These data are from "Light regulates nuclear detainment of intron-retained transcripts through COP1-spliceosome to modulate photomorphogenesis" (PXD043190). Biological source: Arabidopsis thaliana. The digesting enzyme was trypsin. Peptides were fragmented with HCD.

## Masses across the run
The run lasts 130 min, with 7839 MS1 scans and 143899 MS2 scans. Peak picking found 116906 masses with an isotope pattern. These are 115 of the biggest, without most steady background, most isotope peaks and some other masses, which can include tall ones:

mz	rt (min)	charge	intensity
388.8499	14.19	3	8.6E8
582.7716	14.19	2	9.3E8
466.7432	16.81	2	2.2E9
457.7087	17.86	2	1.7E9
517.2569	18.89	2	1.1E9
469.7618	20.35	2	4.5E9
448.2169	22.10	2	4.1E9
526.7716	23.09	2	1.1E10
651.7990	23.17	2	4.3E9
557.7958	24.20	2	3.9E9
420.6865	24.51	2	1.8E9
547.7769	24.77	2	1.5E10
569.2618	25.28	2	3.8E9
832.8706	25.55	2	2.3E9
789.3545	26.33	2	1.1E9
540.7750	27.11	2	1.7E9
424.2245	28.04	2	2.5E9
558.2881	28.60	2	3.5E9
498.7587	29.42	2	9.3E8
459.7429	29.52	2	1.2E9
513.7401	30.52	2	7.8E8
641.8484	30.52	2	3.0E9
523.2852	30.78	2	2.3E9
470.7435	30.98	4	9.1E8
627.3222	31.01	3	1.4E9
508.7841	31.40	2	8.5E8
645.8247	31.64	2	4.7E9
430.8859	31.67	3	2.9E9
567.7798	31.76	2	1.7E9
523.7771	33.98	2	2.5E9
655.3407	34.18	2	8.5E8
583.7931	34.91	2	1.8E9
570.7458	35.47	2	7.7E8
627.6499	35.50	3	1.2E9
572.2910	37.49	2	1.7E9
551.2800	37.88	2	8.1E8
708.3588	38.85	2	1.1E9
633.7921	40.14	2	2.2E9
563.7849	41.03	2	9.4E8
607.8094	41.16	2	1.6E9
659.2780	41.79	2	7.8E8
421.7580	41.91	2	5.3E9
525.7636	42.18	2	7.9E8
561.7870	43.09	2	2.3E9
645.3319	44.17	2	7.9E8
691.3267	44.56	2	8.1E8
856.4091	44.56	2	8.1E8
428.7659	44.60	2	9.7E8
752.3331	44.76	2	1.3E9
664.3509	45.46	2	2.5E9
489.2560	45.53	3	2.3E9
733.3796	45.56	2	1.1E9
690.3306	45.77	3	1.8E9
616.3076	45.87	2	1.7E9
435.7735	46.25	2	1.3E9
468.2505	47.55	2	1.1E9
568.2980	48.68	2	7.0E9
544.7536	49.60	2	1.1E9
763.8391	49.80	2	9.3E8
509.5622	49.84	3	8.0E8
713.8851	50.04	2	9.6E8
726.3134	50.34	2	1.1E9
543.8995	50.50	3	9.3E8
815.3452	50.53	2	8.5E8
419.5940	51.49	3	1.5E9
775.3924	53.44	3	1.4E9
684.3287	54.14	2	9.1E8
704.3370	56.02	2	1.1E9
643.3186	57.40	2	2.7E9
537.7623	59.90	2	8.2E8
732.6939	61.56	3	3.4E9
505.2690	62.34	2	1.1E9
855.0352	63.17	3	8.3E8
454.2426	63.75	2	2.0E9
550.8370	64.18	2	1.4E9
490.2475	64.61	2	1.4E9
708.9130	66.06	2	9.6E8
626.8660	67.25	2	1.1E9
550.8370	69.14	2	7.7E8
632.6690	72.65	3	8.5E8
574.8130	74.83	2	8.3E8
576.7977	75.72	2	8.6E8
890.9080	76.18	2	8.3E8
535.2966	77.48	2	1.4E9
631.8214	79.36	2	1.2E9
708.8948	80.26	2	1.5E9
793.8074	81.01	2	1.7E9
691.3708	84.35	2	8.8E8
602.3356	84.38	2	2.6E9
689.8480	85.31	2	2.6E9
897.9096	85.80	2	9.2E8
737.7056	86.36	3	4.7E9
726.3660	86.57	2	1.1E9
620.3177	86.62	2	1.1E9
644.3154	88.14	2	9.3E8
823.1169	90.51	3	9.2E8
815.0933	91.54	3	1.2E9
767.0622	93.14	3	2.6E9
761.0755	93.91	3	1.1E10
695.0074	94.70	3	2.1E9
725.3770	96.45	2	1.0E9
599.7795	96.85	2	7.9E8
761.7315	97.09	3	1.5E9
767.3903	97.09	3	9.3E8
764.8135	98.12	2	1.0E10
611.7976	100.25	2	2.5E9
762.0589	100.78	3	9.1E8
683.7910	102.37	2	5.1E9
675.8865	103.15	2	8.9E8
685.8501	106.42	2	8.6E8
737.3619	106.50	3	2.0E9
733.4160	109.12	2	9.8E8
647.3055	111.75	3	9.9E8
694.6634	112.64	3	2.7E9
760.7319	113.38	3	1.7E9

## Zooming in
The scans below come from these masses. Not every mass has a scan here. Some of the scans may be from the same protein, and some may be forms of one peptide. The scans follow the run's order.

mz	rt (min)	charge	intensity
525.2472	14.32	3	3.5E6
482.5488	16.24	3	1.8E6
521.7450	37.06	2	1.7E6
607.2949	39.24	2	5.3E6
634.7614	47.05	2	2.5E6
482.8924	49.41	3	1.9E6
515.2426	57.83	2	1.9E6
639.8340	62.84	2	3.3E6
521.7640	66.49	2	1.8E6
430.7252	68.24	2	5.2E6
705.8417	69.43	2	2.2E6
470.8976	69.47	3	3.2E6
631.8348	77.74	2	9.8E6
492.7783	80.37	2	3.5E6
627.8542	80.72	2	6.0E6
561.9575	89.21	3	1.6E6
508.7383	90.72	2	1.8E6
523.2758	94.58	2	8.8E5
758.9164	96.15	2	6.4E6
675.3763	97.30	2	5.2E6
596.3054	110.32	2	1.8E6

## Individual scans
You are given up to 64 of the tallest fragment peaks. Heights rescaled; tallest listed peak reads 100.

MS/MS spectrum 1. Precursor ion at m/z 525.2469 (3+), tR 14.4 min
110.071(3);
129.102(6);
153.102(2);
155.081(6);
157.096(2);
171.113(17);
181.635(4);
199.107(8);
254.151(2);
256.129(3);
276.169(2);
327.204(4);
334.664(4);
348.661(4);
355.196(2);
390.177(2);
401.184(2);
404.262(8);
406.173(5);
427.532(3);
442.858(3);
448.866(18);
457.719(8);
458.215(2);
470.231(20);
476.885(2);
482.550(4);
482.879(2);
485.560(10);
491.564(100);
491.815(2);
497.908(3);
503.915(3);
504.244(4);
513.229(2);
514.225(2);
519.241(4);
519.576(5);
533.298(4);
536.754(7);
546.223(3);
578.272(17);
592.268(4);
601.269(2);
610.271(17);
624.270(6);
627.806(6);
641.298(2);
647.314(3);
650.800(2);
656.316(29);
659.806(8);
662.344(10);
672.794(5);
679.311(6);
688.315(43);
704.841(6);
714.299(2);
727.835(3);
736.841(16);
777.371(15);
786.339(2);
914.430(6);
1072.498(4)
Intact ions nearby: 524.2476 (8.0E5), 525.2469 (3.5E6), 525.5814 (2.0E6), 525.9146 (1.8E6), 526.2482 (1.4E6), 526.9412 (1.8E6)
Fragment ions:
110.071 → immonium H
129.102 → y1-H2O
171.113 → a2
199.107 → b2
254.151 → int PGV
256.129 → b3
327.204 → a4
355.196 → b4
390.177 → b8-H2O(2+)
401.184 → int PGVM(+15.99)
404.262 → y3
457.719 → y7(2+)
491.564 → y13(3+)
503.915 → p-CH4SO(3+)
504.244 → p-CH4SO(3+) isotope
519.241 → p-H2O(3+)
519.576 → p-H2O(3+) isotope
533.298 → y4
536.754 → y9(2+)
578.272 → y10-CH4SO(2+)
601.269 → y10-H2O(2+)
610.271 → y10(2+)
627.806 → y11-CH4SO(2+)
650.800 → y11-H2O(2+)
656.316 → y12-CH4SO(2+)
659.806 → y11(2+)
662.344 → y5
679.311 → y12-H2O(2+)
688.315 → y12(2+)
704.841 → y13-CH4SO(2+)
727.835 → y13-H2O(2+)
736.841 → y13(2+)
777.371 → y6
914.430 → y7
1072.498 → y9
ID: TPGVM(+15.99)GTHDEETRK
Match probability: 99%
Protein: Phospholipase D delta (PLDDELTA, Q9C5Y0)

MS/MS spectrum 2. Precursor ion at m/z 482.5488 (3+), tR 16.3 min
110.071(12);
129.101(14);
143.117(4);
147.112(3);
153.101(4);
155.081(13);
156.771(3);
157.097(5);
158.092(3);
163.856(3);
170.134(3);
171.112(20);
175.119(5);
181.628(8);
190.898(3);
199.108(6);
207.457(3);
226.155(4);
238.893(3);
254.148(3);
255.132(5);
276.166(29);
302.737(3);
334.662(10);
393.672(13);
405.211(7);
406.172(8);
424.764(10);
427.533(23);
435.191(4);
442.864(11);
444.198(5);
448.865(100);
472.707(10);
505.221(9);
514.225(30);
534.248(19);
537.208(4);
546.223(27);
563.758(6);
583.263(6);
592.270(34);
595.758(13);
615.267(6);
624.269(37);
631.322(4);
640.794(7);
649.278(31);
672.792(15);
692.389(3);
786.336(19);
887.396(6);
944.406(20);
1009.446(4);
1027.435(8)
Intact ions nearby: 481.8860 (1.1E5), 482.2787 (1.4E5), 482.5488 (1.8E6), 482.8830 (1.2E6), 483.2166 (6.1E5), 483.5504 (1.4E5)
Against scan 1, this peptide measures about 128.09 Da lighter. Recurring here: scan 1's b2. Shifted by that mass: scan 1's y3 to 276.166 (y2 here), y4 to 405.211 (y3 here), y5 to 534.248 (y4 here), y6 to 649.278 (y5 here), y7 to 786.336 (y6 here).
Fragment ions:
110.071 → immonium H
129.101 → int GV-CO
155.081 → int PG
157.097 → int GV
158.092 → y1-NH3
171.112 → a2
175.119 → y1
199.108 → b2
254.148 → int PGV
276.166 → y2
393.672 → y6(2+)
405.211 → y3
435.191 → y7-H2O(2+)
444.198 → y7(2+)
448.865 → y12(3+)
472.707 → y8(2+)
514.225 → y9-CH4SO(2+)
534.248 → y4
546.223 → y9(2+)
563.758 → y10-CH4SO(2+)
592.270 → y11-CH4SO(2+)
595.758 → y10(2+)
615.267 → y11-H2O(2+)
624.269 → y11(2+)
640.794 → y12-CH4SO(2+)
649.278 → y5
672.792 → y12(2+)
786.336 → y6
944.406 → y8
ID: TPGVM(+15.99)GTHDEETR
Match probability: 99%
Protein: Phospholipase D delta (PLDDELTA, Q9C5Y0)

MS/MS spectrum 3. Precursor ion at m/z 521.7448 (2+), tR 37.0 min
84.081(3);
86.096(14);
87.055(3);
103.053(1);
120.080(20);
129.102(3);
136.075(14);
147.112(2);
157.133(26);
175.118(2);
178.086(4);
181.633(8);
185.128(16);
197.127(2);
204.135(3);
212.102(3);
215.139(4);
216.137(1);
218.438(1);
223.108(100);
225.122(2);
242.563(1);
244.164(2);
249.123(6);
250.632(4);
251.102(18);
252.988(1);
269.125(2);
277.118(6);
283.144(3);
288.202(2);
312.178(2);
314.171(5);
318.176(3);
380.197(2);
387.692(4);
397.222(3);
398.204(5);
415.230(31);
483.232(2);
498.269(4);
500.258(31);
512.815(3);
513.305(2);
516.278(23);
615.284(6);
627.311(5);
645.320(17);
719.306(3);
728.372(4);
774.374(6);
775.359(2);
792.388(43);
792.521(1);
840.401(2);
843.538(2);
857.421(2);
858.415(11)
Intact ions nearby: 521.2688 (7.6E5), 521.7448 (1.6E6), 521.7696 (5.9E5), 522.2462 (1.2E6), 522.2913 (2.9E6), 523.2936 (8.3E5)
Fragment ions:
84.081 → immonium K-NH3
87.055 → immonium N
120.080 → immonium F
129.102 → y1-H2O
136.075 → immonium Y
147.112 → y1
204.135 → y2
212.102 → int PN
223.108 → a2
249.123 → int FE-CO
251.102 → b2
269.125 → int PNG
277.118 → int FE
318.176 → y3
387.692 → y7-H2O(2+)
397.222 → y4-H2O
398.204 → y4-NH3
415.230 → y4
498.269 → y5-H2O
516.278 → y5
627.311 → y6-H2O
645.320 → y6
774.374 → y7-H2O
775.359 → y7-NH3
792.388 → y7
ID: SYFETPNGK
Match probability: 99%
Protein: Caffeoylshikimate esterase (CSE, Q9C942)
Probably mixed in: ALEIDPNNR (2+), giving y1 175.118, b2 185.128, b3 314.171, y4 500.258, y5 615.284, y6 728.372

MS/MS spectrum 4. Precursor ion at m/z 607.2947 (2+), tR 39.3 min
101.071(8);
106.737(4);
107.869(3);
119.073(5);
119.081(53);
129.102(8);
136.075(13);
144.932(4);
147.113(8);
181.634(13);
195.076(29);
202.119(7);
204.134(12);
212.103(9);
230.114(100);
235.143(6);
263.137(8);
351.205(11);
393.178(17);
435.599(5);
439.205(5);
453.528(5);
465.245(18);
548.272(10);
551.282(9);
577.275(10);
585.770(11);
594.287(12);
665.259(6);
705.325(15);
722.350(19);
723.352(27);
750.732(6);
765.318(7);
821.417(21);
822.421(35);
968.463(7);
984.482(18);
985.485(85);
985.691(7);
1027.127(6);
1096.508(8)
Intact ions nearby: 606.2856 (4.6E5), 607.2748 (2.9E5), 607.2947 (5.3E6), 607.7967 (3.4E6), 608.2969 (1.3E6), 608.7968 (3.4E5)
Fragment ions:
101.071 → immonium Q
129.102 → y1-H2O
136.075 → immonium Y
147.113 → y1
202.119 → a2
204.134 → y2
212.103 → b2-H2O
230.114 → b2
351.205 → y3
393.178 → b3
465.245 → y4
594.287 → y5
705.325 → y6-NH3
722.350 → y6
821.417 → y7
984.482 → y8
ID: TQYVQENFGK
Match probability: 99%
Protein: Caffeoylshikimate esterase (CSE, Q9C942)

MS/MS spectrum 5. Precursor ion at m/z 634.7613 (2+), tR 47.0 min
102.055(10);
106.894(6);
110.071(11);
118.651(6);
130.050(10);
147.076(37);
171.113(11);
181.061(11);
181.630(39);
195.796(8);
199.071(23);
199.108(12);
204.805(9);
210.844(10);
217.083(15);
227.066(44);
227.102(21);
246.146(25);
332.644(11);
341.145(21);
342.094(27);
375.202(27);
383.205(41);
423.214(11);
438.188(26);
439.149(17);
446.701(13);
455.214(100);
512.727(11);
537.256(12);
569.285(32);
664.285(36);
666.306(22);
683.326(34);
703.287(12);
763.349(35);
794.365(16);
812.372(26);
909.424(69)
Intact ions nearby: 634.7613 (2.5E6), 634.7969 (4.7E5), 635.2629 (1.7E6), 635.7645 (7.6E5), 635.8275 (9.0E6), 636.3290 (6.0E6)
Fragment ions:
102.055 → a1
110.071 → immonium H
130.050 → y1-NH3
147.076 → y1
199.108 → int PE-CO
217.083 → a2
227.066 → b2-H2O
227.102 → int PE
246.146 → y2
341.145 → int PEN
342.094 → b3-H2O
383.205 → y3
423.214 → int WHV
438.188 → int NWH
439.149 → b4-H2O
446.701 → y7-NH3(2+)
455.214 → y7(2+)
512.727 → y8(2+)
537.256 → int NWHV
569.285 → y4
664.285 → int PENWH
666.306 → y5-NH3
683.326 → y5
794.365 → y6-H2O
812.372 → y6
909.424 → y7
ID: EDDPENWHVQ
Match probability: 99%
Protein: Phospholipase D delta (PLDDELTA, Q9C5Y0)

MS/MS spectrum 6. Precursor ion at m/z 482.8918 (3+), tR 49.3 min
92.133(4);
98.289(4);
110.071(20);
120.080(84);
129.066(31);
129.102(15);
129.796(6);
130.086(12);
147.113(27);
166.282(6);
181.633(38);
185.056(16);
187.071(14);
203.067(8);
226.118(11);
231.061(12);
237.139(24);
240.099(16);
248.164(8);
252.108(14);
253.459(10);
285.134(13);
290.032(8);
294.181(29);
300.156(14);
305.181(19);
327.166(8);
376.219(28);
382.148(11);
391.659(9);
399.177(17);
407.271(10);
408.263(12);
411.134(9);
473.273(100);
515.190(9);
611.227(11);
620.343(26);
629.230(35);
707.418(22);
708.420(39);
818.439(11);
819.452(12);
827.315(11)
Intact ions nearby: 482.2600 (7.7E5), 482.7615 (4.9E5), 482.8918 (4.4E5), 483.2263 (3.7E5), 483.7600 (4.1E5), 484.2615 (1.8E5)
Fragment ions:
110.071 → immonium H
120.080 → immonium F
129.066 → int AG
129.102 → y1-H2O
130.086 → y1-NH3
147.113 → y1
203.067 → a2
226.118 → int PAG
231.061 → b2
237.139 → y5(2+)
248.164 → y2
252.108 → int HN
285.134 → int FH
305.181 → y3
327.166 → int PAGT
376.219 → y4
399.177 → int FHN
473.273 → y5
515.190 → b4
611.227 → b5-H2O
620.343 → y6
629.230 → b5
818.439 → y8
ID: DDFHNPTFPAGTK
Match probability: 99%
Protein: Phospholipase D delta (PLDDELTA, Q9C5Y0)

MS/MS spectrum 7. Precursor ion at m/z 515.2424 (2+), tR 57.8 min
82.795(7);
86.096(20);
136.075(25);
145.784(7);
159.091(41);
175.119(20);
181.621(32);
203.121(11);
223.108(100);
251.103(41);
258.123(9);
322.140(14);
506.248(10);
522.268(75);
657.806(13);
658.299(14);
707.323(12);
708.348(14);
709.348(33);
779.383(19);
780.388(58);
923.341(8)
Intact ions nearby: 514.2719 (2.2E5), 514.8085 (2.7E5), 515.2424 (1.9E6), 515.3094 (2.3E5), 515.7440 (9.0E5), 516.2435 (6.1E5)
Fragment ions:
136.075 → immonium Y
159.091 → immonium W
175.119 → y1
223.108 → a2
251.103 → b2
258.123 → int AW
322.140 → b3
522.268 → y4
708.348 → y5
779.383 → y6
ID: SYAWPSYR
Match probability: 98%
Protein: Phospholipase D delta (PLDDELTA, Q9C5Y0)

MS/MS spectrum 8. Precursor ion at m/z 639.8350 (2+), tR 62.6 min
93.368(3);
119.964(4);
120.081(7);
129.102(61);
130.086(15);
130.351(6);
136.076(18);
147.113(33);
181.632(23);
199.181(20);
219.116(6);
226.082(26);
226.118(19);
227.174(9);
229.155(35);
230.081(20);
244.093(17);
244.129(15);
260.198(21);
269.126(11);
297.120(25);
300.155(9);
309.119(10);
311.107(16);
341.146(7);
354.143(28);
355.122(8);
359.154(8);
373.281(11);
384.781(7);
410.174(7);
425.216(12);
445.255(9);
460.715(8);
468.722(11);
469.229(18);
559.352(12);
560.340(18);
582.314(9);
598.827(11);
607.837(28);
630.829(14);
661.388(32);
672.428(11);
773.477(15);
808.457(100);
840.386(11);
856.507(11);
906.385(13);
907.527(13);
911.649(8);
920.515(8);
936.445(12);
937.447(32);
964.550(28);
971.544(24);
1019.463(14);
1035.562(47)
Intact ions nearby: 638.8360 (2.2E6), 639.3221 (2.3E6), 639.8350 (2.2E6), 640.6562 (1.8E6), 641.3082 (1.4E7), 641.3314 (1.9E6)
Fragment ions:
129.102 → y1-H2O
130.086 → y1-NH3
147.113 → y1
226.118 → b2-H2O
244.129 → b2
260.198 → y2
300.155 → int LGE
341.146 → b3-H2O
359.154 → b3
373.281 → y3
559.352 → y5
582.314 → y10(2+)
607.837 → p-CH4SO(2+)
630.829 → p-H2O(2+)
672.428 → y6
773.477 → y7
906.385 → b8
920.515 → y8
971.544 → y9-CH4SO
1019.463 → b9
ID: DKDM(+15.99)TLGELLK
Match probability: 99%
Protein: Phospholipase D delta (PLDDELTA, Q9C5Y0)

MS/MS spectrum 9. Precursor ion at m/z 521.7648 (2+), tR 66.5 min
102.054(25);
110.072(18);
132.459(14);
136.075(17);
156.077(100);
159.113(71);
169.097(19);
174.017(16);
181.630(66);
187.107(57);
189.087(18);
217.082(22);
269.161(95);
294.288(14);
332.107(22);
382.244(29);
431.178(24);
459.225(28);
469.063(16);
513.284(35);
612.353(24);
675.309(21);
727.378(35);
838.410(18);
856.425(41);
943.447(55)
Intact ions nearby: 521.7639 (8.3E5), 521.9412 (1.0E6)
Fragment ions:
102.054 → immonium E
110.072 → immonium H
156.077 → y1
159.113 → a2
169.097 → b2-H2O
187.107 → b2
189.087 → int SE-CO
217.082 → int SE
269.161 → y2
332.107 → int SED
382.244 → y3
431.178 → b4
459.225 → int DVML
513.284 → y4
612.353 → y5
727.378 → y6
838.410 → y7-H2O
856.425 → y7
943.447 → y8
ID: VSEDVMLLH
Match probability: 99%
Protein: Phospholipase D delta (PLDDELTA, Q9C5Y0)

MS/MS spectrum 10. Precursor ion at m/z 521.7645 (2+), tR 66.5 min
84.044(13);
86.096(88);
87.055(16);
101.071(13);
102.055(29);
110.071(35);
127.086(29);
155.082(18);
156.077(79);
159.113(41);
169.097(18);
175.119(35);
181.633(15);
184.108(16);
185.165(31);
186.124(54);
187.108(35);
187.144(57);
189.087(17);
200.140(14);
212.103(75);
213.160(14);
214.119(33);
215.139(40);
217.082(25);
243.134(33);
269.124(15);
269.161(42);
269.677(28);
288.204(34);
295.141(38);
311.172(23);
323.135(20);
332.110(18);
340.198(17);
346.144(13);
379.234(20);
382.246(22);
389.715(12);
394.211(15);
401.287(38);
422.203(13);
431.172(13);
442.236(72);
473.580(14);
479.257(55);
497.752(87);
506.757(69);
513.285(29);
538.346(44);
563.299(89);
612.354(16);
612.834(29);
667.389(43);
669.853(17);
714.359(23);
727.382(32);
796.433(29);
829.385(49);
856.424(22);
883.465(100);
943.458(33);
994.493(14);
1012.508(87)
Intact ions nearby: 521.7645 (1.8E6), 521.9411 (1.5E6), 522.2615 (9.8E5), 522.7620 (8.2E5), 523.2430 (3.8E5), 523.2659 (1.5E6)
The same precursor as scan 9 and at about the same time. Recurring here: scan 9's y1, y2, y3, y4, y5, y6, y7 and y8.
Fragment ions:
84.044 → immonium E-H2O
86.096 → immonium L/I
102.055 → immonium E
110.071 → immonium H
156.077 → y1
159.113 → a2
169.097 → b2-H2O
187.108 → b2
269.161 → y2
332.110 → int SED
346.144 → int DVM
382.246 → y3
431.172 → b4
513.285 → y4
612.354 → y5
727.382 → y6
856.424 → y7
943.458 → y8
ID: VSEDVMLLH
Match probability: 99%
Protein: Phospholipase D delta (PLDDELTA, Q9C5Y0)

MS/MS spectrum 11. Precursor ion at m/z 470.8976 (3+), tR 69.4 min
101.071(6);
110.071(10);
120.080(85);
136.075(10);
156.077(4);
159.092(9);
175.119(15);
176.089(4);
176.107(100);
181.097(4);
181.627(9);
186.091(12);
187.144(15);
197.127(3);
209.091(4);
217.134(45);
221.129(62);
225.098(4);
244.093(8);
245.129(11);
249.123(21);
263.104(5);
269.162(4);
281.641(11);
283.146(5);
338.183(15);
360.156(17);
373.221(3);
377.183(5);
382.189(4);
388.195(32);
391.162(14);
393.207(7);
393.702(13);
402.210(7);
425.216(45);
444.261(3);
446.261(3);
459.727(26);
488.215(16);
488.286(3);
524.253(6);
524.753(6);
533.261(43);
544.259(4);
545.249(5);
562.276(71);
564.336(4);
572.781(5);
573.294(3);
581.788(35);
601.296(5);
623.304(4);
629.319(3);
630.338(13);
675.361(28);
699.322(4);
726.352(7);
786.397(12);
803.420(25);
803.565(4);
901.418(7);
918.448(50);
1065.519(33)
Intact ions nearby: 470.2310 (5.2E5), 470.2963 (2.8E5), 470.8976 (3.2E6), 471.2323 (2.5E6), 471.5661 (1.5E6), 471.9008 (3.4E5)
Fragment ions:
101.071 → immonium Q
110.071 → immonium H
120.080 → immonium F
136.075 → immonium Y
175.119 → y1
217.134 → int PF-CO
221.129 → a2
225.098 → int HS
244.093 → int DQ
245.129 → int PF
249.123 → b2
263.104 → int FD
281.641 → y4(2+)
338.183 → y2
360.156 → int PFD
388.195 → y9(3+)
391.162 → int FDQ
393.207 → y6-H2O(2+)
393.702 → y6-NH3(2+)
402.210 → y6(2+)
425.216 → y3
459.727 → y7(2+)
488.215 → int PFDQ
524.253 → y8-H2O(2+)
524.753 → y8-NH3(2+)
533.261 → y8(2+)
544.259 → y4-H2O
545.249 → y4-NH3
562.276 → y4
572.781 → y9-H2O(2+)
581.788 → y9(2+)
601.296 → int PFDQI
623.304 → y10-H2O(2+)
675.361 → y5
786.397 → y6-NH3
803.420 → y6
901.418 → y7-NH3
918.448 → y7
1065.519 → y8
ID: FTPFDQIHSYR
Match probability: 99%
Protein: Phospholipase D delta (PLDDELTA, Q9C5Y0)

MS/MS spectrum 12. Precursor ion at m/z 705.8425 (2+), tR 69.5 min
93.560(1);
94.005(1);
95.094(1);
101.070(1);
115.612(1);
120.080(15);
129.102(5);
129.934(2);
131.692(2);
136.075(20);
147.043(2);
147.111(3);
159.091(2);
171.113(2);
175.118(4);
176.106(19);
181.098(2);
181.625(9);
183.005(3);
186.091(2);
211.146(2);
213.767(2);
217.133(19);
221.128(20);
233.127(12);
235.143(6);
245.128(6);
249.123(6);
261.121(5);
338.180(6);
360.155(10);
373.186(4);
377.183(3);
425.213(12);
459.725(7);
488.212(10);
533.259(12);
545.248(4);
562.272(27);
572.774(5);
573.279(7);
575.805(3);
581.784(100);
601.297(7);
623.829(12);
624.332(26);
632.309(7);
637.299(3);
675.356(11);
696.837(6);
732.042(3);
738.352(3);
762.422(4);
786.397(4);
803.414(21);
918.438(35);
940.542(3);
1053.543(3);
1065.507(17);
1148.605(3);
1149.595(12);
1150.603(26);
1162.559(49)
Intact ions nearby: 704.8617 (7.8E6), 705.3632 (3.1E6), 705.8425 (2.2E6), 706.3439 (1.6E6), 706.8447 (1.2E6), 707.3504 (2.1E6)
The same neutral mass as scan 11, in a different charge state and at about the same time. Recurring here: scan 11's y4, y5, y6, y7, y7(2+), y8, y8(2+) and y9(2+).
Fragment ions:
101.070 → immonium Q
120.080 → immonium F
136.075 → immonium Y
175.118 → y1
217.133 → int PF-CO
221.128 → a2
245.128 → int PF
249.123 → b2
338.180 → y2
360.155 → int PFD
425.213 → y3
459.725 → y7(2+)
488.212 → int PFDQ
533.259 → y8(2+)
545.248 → y4-NH3
562.272 → y4
572.774 → y9-H2O(2+)
573.279 → y9-H2O(2+) isotope
581.784 → y9(2+)
601.297 → int PFDQI
632.309 → y10(2+)
675.356 → y5
696.837 → p-H2O(2+)
738.352 → int PFDQIH
803.414 → y6
918.438 → y7
1065.507 → y8
1162.559 → y9
ID: FTPFDQIHSYR
Match probability: 99%
Protein: Phospholipase D delta (PLDDELTA, Q9C5Y0)

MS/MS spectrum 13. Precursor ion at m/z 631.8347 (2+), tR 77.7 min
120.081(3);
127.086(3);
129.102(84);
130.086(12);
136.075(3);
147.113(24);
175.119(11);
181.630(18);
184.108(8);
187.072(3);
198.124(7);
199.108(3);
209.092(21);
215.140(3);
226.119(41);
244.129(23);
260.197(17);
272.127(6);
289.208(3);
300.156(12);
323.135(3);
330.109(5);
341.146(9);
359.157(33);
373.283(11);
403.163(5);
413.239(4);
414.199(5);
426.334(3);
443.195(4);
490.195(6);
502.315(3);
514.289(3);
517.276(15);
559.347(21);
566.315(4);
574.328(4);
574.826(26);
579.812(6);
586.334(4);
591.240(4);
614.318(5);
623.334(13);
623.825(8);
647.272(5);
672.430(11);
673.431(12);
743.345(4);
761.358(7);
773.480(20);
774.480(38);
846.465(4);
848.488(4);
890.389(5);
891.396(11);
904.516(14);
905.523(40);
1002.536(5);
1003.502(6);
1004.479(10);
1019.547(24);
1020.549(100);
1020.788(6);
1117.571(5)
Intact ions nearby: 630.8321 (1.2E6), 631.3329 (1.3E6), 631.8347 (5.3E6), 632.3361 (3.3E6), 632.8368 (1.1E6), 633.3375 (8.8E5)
Relative to scan 8, the neutral mass is about 16.00 Da lighter. Recurring here: scan 8's b2, b3, y1, y2, y3, y5, y6 and y7. Moved by the same mass, divided by the ion's charge: scan 8's b8 to 890.389, y8 to 904.516, y10(2+) to 574.328.
Fragment ions:
129.102 → y1-H2O
130.086 → y1-NH3
147.113 → y1
226.119 → b2-H2O
244.129 → b2
260.197 → y2
300.156 → int LGE
341.146 → b3-H2O
359.157 → b3
373.283 → y3
413.239 → int LGEL
490.195 → b4
502.315 → y4
559.347 → y5
574.328 → y10(2+)
591.240 → b5
623.334 → p-NH3(2+)
672.430 → y6
743.345 → b7-H2O
761.358 → b7
773.480 → y7
890.389 → b8
904.516 → y8
1002.536 → y9-NH3
1019.547 → y9
ID: DKDMTLGELLK
Match probability: 99%
Protein: Phospholipase D delta (PLDDELTA, Q9C5Y0)

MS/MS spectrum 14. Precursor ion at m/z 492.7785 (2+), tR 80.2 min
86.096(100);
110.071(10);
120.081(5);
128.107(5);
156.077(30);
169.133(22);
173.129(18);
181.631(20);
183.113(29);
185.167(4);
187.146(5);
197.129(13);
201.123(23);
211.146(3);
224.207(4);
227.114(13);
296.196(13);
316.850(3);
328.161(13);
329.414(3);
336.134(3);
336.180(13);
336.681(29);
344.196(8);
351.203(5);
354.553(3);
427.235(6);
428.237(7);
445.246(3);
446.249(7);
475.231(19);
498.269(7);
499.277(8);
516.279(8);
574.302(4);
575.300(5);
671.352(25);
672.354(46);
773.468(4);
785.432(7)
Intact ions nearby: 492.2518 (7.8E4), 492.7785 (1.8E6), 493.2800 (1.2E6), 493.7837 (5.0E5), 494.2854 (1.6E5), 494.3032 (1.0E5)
Fragment ions:
86.096 → immonium L/I
110.071 → immonium H
120.081 → immonium F
156.077 → y1
169.133 → int PV-CO
173.129 → a2
183.113 → b2-H2O
197.129 → int PV
201.123 → b2
211.146 → int IP
227.114 → y2
296.196 → b3-H2O
328.161 → y3
336.180 → y6(2+)
344.196 → int PVF
445.246 → int PVFT
475.231 → y4
516.279 → int PVFTA
574.302 → y5
671.352 → y6
ID: VTIPVFTAH
Match probability: 99%
Protein: Caffeoylshikimate esterase (CSE, Q9C942)

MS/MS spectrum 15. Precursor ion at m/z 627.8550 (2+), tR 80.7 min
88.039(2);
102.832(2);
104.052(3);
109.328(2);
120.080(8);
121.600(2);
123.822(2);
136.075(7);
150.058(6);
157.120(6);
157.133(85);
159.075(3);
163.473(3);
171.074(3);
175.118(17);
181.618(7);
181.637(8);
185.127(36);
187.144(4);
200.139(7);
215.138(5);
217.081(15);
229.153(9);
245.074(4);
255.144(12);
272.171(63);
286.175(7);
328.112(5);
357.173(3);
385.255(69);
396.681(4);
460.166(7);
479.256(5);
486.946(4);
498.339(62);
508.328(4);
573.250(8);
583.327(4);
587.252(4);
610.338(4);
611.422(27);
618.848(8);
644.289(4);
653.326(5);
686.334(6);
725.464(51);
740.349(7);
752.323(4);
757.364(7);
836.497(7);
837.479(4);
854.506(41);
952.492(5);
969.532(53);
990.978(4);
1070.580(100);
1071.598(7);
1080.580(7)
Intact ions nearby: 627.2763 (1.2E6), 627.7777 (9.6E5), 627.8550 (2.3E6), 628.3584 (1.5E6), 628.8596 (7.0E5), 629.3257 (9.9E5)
Fragment ions:
88.039 → immonium D
157.133 → a2
175.118 → y1
185.127 → b2
187.144 → int LT-CO
215.138 → int LT
217.081 → int TD
245.074 → int DE
255.144 → y2-NH3
272.171 → y2
286.175 → b3
357.173 → int ENL
385.255 → y3
460.166 → int TDEN
498.339 → y4
583.327 → y10-H2O(2+)
611.422 → y5
618.848 → p-H2O(2+)
644.289 → b6
725.464 → y6
740.349 → b7-NH3
757.364 → b7
836.497 → y7-H2O
837.479 → y7-NH3
854.506 → y7
969.532 → y8
1070.580 → y9
1080.580 → b10
ID: ALTDENLILPR
Match probability: 99%
Protein: Pre-mRNA-splicing factor 18 (AT9943_LOCUS193, A0A7G2DN75)

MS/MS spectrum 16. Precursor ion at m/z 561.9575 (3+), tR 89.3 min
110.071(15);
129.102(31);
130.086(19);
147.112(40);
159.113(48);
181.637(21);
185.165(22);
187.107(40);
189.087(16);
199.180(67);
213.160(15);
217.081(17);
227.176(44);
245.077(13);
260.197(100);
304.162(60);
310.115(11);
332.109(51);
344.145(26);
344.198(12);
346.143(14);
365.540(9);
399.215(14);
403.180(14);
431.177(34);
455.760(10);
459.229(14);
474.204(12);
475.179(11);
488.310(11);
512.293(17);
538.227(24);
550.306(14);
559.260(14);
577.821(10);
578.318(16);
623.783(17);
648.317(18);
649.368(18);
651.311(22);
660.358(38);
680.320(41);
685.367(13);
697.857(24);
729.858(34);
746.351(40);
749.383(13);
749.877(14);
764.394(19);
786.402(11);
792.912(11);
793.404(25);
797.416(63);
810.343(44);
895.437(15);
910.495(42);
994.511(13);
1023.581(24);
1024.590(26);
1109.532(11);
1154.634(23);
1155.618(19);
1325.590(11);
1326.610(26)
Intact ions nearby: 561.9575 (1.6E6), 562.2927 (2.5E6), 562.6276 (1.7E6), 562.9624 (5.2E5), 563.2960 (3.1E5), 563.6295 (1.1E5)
Against scan 9, the neutral mass is about 641.34 Da heavier. Recurring here: that scan's b2 and b4. Shifted by that mass: scan 9's y1 to 797.416 (y7 here), y2 to 910.495 (y8 here), y3 to 1023.581 (y9 here), y4 to 1154.634 (y10 here).
Fragment ions:
110.071 → immonium H
129.102 → y1-H2O
130.086 → y1-NH3
147.112 → y1
159.113 → a2
187.107 → b2
260.197 → y2
310.115 → int HGD
332.109 → int SED
344.145 → int EDV
344.198 → int VML
346.143 → int DVM
399.215 → y7(2+)
403.180 → a4
431.177 → b4
455.760 → y8(2+)
459.229 → int DVML
488.310 → y4
512.293 → y9(2+)
577.821 → y10(2+)
660.358 → y6
749.383 → y13(2+)
792.912 → y14(2+)
797.416 → y7
910.495 → y8
1023.581 → y9
1024.590 → y9 isotope
1154.634 → y10
ID: VSEDVMLLHGDLDLK
Match probability: 99%
Protein: Phospholipase D delta (PLDDELTA, Q9C5Y0)

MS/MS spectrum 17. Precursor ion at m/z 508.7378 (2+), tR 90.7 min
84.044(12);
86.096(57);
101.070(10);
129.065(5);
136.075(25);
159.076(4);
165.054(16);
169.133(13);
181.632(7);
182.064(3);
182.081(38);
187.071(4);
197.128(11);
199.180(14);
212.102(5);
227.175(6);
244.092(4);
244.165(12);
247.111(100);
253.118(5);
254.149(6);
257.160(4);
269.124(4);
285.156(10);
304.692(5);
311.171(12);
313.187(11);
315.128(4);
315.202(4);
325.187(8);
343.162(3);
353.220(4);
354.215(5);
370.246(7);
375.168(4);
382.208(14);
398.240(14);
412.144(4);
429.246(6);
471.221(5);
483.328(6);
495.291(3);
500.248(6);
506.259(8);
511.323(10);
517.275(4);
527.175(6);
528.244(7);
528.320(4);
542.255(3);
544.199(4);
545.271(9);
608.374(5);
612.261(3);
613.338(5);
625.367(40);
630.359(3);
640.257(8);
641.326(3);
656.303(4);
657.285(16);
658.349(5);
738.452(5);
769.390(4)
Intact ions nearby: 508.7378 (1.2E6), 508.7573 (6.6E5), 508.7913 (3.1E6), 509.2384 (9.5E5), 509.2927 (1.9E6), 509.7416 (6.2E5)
Fragment ions:
86.096 → immonium L/I
159.076 → a2
187.071 → b2
244.092 → b3
247.111 → y2
315.128 → b4
343.162 → int DNL
412.144 → b5-H2O
527.175 → b6-NH3
544.199 → b6
640.257 → b7-NH3
657.285 → b7
ID: DAGADNLIPM
Match probability: 99%
Protein: Phospholipase D delta (PLDDELTA, Q9C5Y0)

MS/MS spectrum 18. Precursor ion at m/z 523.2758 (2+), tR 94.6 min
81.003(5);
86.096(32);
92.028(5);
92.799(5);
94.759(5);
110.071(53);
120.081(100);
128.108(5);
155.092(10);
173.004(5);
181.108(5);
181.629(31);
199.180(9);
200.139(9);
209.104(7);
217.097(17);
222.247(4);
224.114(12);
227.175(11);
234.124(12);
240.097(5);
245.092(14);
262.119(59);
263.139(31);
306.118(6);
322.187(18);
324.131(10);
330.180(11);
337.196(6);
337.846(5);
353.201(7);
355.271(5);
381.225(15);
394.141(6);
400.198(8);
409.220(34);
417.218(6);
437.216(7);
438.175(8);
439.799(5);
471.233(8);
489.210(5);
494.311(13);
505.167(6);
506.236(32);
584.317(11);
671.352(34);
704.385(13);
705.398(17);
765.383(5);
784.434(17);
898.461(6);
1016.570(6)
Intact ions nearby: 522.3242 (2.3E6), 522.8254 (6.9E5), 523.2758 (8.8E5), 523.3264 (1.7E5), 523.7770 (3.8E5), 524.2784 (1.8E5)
Fragment ions:
86.096 → immonium L/I
110.071 → immonium H
120.081 → immonium F
181.108 → int AH-CO
209.104 → int AH
234.124 → a2
245.092 → b2-NH3
262.119 → b2
263.139 → y2
322.187 → int IAH
400.198 → y3
409.220 → int SIAH
471.233 → y4
584.317 → y5
671.352 → y6
784.434 → y7
ID: FNISIAHPF
Match probability: 99%
Protein: Phospholipase D delta (PLDDELTA, Q9C5Y0)

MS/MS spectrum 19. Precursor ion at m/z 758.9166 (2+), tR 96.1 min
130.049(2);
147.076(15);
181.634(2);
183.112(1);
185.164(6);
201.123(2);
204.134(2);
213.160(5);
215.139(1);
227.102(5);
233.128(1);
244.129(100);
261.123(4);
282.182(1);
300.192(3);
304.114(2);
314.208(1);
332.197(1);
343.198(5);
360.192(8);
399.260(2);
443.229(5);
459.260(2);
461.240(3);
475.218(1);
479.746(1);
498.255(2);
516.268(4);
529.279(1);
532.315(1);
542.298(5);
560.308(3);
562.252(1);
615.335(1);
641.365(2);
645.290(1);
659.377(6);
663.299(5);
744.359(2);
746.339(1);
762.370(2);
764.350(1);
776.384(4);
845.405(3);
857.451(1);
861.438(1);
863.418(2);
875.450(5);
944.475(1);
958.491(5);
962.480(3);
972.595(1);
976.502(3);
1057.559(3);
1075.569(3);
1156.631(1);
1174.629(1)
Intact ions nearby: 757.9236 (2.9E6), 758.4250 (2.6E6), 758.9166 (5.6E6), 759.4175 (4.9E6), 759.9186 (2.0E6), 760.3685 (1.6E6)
Fragment ions:
130.049 → y1-NH3
147.076 → y1
183.112 → int VT-H2O
185.164 → a2
201.123 → int VT
213.160 → b2
215.139 → int IT
227.102 → y2-NH3
233.128 → int PY-CO
244.129 → y2
261.123 → int PY
282.182 → int VTV-H2O
300.192 → int VTV
304.114 → int TSD
314.208 → b3
343.198 → y3
360.192 → int PYV
399.260 → int VTVV
461.240 → int PYVT
475.218 → int DPYV
498.255 → b5-H2O
516.268 → b5
560.308 → int PYVTV
659.377 → int PYVTVV
776.384 → b7
875.450 → b8
958.491 → b9-H2O
976.502 → b9
1057.559 → b10-H2O
1075.569 → b10
1156.631 → b11-H2O
1174.629 → b11
ID: VITSDPYVTVVVPQ
Match probability: 99%
Protein: Phospholipase D delta (PLDDELTA, Q9C5Y0)

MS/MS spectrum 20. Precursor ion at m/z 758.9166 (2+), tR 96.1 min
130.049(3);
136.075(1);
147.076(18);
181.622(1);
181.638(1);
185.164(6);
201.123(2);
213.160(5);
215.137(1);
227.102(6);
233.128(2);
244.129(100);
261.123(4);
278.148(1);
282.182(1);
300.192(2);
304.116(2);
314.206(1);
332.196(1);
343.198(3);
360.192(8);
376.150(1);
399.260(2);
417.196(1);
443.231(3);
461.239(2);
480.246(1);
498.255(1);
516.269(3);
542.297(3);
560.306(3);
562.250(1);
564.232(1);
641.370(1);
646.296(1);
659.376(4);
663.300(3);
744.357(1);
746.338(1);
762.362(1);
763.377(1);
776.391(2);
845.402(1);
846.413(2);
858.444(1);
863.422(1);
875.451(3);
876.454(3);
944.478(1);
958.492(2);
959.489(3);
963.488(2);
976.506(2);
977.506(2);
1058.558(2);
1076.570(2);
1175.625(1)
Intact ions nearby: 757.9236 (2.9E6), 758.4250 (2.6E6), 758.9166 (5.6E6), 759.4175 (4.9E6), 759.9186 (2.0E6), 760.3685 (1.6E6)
The same precursor as scan 19 and at about the same time. Shared peaks include scan 19's b3, b5, b7, b8, b9, y1, y2 and y3.
Fragment ions:
130.049 → y1-NH3
136.075 → immonium Y
147.076 → y1
185.164 → a2
201.123 → int VT
213.160 → b2
215.137 → int IT
227.102 → y2-NH3
233.128 → int PY-CO
244.129 → y2
261.123 → int PY
282.182 → int VTV-H2O
300.192 → int VTV
304.116 → int TSD
314.206 → b3
343.198 → y3
360.192 → int PYV
376.150 → int DPY
399.260 → int VTVV
417.196 → int ITSD
461.239 → int PYVT
498.255 → b5-H2O
516.269 → b5
560.306 → int PYVTV
659.376 → int PYVTVV
776.391 → b7
875.451 → b8
958.492 → b9-H2O
976.506 → b9
977.506 → b9 isotope
ID: VITSDPYVTVVVPQ
Match probability: 99%
Protein: Phospholipase D delta (PLDDELTA, Q9C5Y0)

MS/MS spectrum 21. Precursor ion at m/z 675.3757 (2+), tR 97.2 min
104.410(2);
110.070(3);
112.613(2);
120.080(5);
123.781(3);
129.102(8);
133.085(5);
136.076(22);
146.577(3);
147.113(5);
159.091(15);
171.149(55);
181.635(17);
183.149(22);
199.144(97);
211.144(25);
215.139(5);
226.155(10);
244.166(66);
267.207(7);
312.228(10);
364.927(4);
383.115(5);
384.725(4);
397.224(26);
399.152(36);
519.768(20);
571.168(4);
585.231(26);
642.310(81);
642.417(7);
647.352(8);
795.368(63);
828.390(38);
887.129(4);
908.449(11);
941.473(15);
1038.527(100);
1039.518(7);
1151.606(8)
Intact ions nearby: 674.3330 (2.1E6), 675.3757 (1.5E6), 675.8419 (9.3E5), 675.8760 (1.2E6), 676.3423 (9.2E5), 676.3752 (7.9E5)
Fragment ions:
129.102 → y1-H2O
147.113 → y1
159.091 → immonium W
171.149 → a2
183.149 → int IP-CO
199.144 → b2
211.144 → int IP
226.155 → y2-H2O
244.166 → y2
312.228 → b3
397.224 → int PLW
399.152 → int PEGD
519.768 → y9(2+)
642.310 → y6
828.390 → y7
941.473 → y8
1038.527 → y9
1151.606 → y10
ID: VVIPLWPEGDPK
Match probability: 99%
Protein: Phospholipase D delta (PLDDELTA, Q9C5Y0)

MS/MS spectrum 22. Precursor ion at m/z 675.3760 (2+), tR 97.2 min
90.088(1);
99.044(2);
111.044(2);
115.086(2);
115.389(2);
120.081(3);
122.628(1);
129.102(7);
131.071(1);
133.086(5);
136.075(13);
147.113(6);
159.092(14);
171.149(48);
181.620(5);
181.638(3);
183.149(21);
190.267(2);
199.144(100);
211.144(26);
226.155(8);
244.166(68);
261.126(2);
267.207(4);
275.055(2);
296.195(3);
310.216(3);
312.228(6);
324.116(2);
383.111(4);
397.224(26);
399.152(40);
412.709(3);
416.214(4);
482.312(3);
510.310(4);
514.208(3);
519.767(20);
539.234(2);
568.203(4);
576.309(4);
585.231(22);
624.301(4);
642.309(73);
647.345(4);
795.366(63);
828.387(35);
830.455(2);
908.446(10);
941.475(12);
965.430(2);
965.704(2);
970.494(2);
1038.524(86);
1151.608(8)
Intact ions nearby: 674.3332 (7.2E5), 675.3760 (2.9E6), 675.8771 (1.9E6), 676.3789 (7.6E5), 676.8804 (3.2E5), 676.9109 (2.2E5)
The same precursor as scan 21 and at about the same time. Shared peaks include that scan's y1, y2, y6, y7, y8, y9, y9(2+) and y10.
Fragment ions:
129.102 → y1-H2O
147.113 → y1
159.092 → immonium W
171.149 → a2
183.149 → int IP-CO
199.144 → b2
211.144 → int IP
226.155 → y2-H2O
244.166 → y2
312.228 → b3
397.224 → int PLW
399.152 → int PEGD
416.214 → y4
510.310 → int IPLW
519.767 → y9(2+)
576.309 → y10(2+)
624.301 → y6-H2O
642.309 → y6
828.387 → y7
941.475 → y8
1038.524 → y9
1151.608 → y10
ID: VVIPLWPEGDPK
Match probability: 99%
Protein: Phospholipase D delta (PLDDELTA, Q9C5Y0)

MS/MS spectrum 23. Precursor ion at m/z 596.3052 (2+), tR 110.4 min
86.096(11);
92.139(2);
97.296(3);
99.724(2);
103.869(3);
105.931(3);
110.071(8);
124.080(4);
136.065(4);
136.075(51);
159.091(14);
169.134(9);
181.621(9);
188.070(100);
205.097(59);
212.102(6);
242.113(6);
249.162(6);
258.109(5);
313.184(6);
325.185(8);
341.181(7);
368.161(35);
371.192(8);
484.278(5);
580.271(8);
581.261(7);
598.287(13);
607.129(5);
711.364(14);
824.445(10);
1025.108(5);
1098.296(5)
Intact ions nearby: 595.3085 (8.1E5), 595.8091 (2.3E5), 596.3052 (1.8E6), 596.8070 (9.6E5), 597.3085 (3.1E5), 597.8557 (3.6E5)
Fragment ions:
86.096 → immonium L/I
136.075 → immonium Y
159.091 → immonium W
205.097 → y1
242.113 → b3
258.109 → int QE
313.184 → a4
325.185 → int PVQ
341.181 → b4
368.161 → y2
371.192 → int QEI
484.278 → int QEIL
580.271 → b6-H2O
581.261 → b6-NH3
598.287 → b6
711.364 → b7
824.445 → b8
ID: SGPVQEILYW
Match probability: 99%
Protein: Phospholipase D delta (PLDDELTA, Q9C5Y0)

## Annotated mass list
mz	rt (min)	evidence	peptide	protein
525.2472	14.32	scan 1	TPGVM(+15.99)GTHDEETRK	PLDDELTA
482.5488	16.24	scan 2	TPGVM(+15.99)GTHDEETR	PLDDELTA
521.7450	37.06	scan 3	SYFETPNGK	CSE
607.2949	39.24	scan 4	TQYVQENFGK	CSE
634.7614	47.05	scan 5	EDDPENWHVQ	PLDDELTA
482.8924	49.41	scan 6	DDFHNPTFPAGTK	PLDDELTA
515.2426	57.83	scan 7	SYAWPSYR	PLDDELTA
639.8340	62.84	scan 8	DKDM(+15.99)TLGELLK	PLDDELTA
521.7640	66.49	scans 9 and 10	VSEDVMLLH	PLDDELTA
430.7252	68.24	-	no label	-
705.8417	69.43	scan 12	FTPFDQIHSYR	PLDDELTA
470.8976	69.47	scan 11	FTPFDQIHSYR	PLDDELTA
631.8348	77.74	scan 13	DKDMTLGELLK	PLDDELTA
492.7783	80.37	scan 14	VTIPVFTAH	CSE
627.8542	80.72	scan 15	ALTDENLILPR	Pre-mRNA-splicing factor 18 (A0A7G2DN75)
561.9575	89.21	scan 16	VSEDVMLLHGDLDLK	PLDDELTA
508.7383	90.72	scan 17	DAGADNLIPM	PLDDELTA
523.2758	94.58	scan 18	FNISIAHPF	PLDDELTA
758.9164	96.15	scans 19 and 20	VITSDPYVTVVVPQ	PLDDELTA
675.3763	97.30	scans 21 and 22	VVIPLWPEGDPK	PLDDELTA
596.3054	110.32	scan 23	SGPVQEILYW	PLDDELTA

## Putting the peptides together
- Scans 1, 2, 5, 6, 7, 8, 9, 10, 11, 12, 13, 16, 17, 18, 19, 20, 21, 22 and 23: 14 peptides of Phospholipase D delta (PLDDELTA, Q9C5Y0). These scans cover residues 5-19, 74-87, 108-116, 176-186, 277-287, 314-327, 421-433, 522-531, 594-611 and 631-652 of its 868 residues.
- Scans 3, 4 and 14: 3 peptides of Caffeoylshikimate esterase (CSE, Q9C942). These scans cover residues 42-50 and 246-264 of its 332 residues.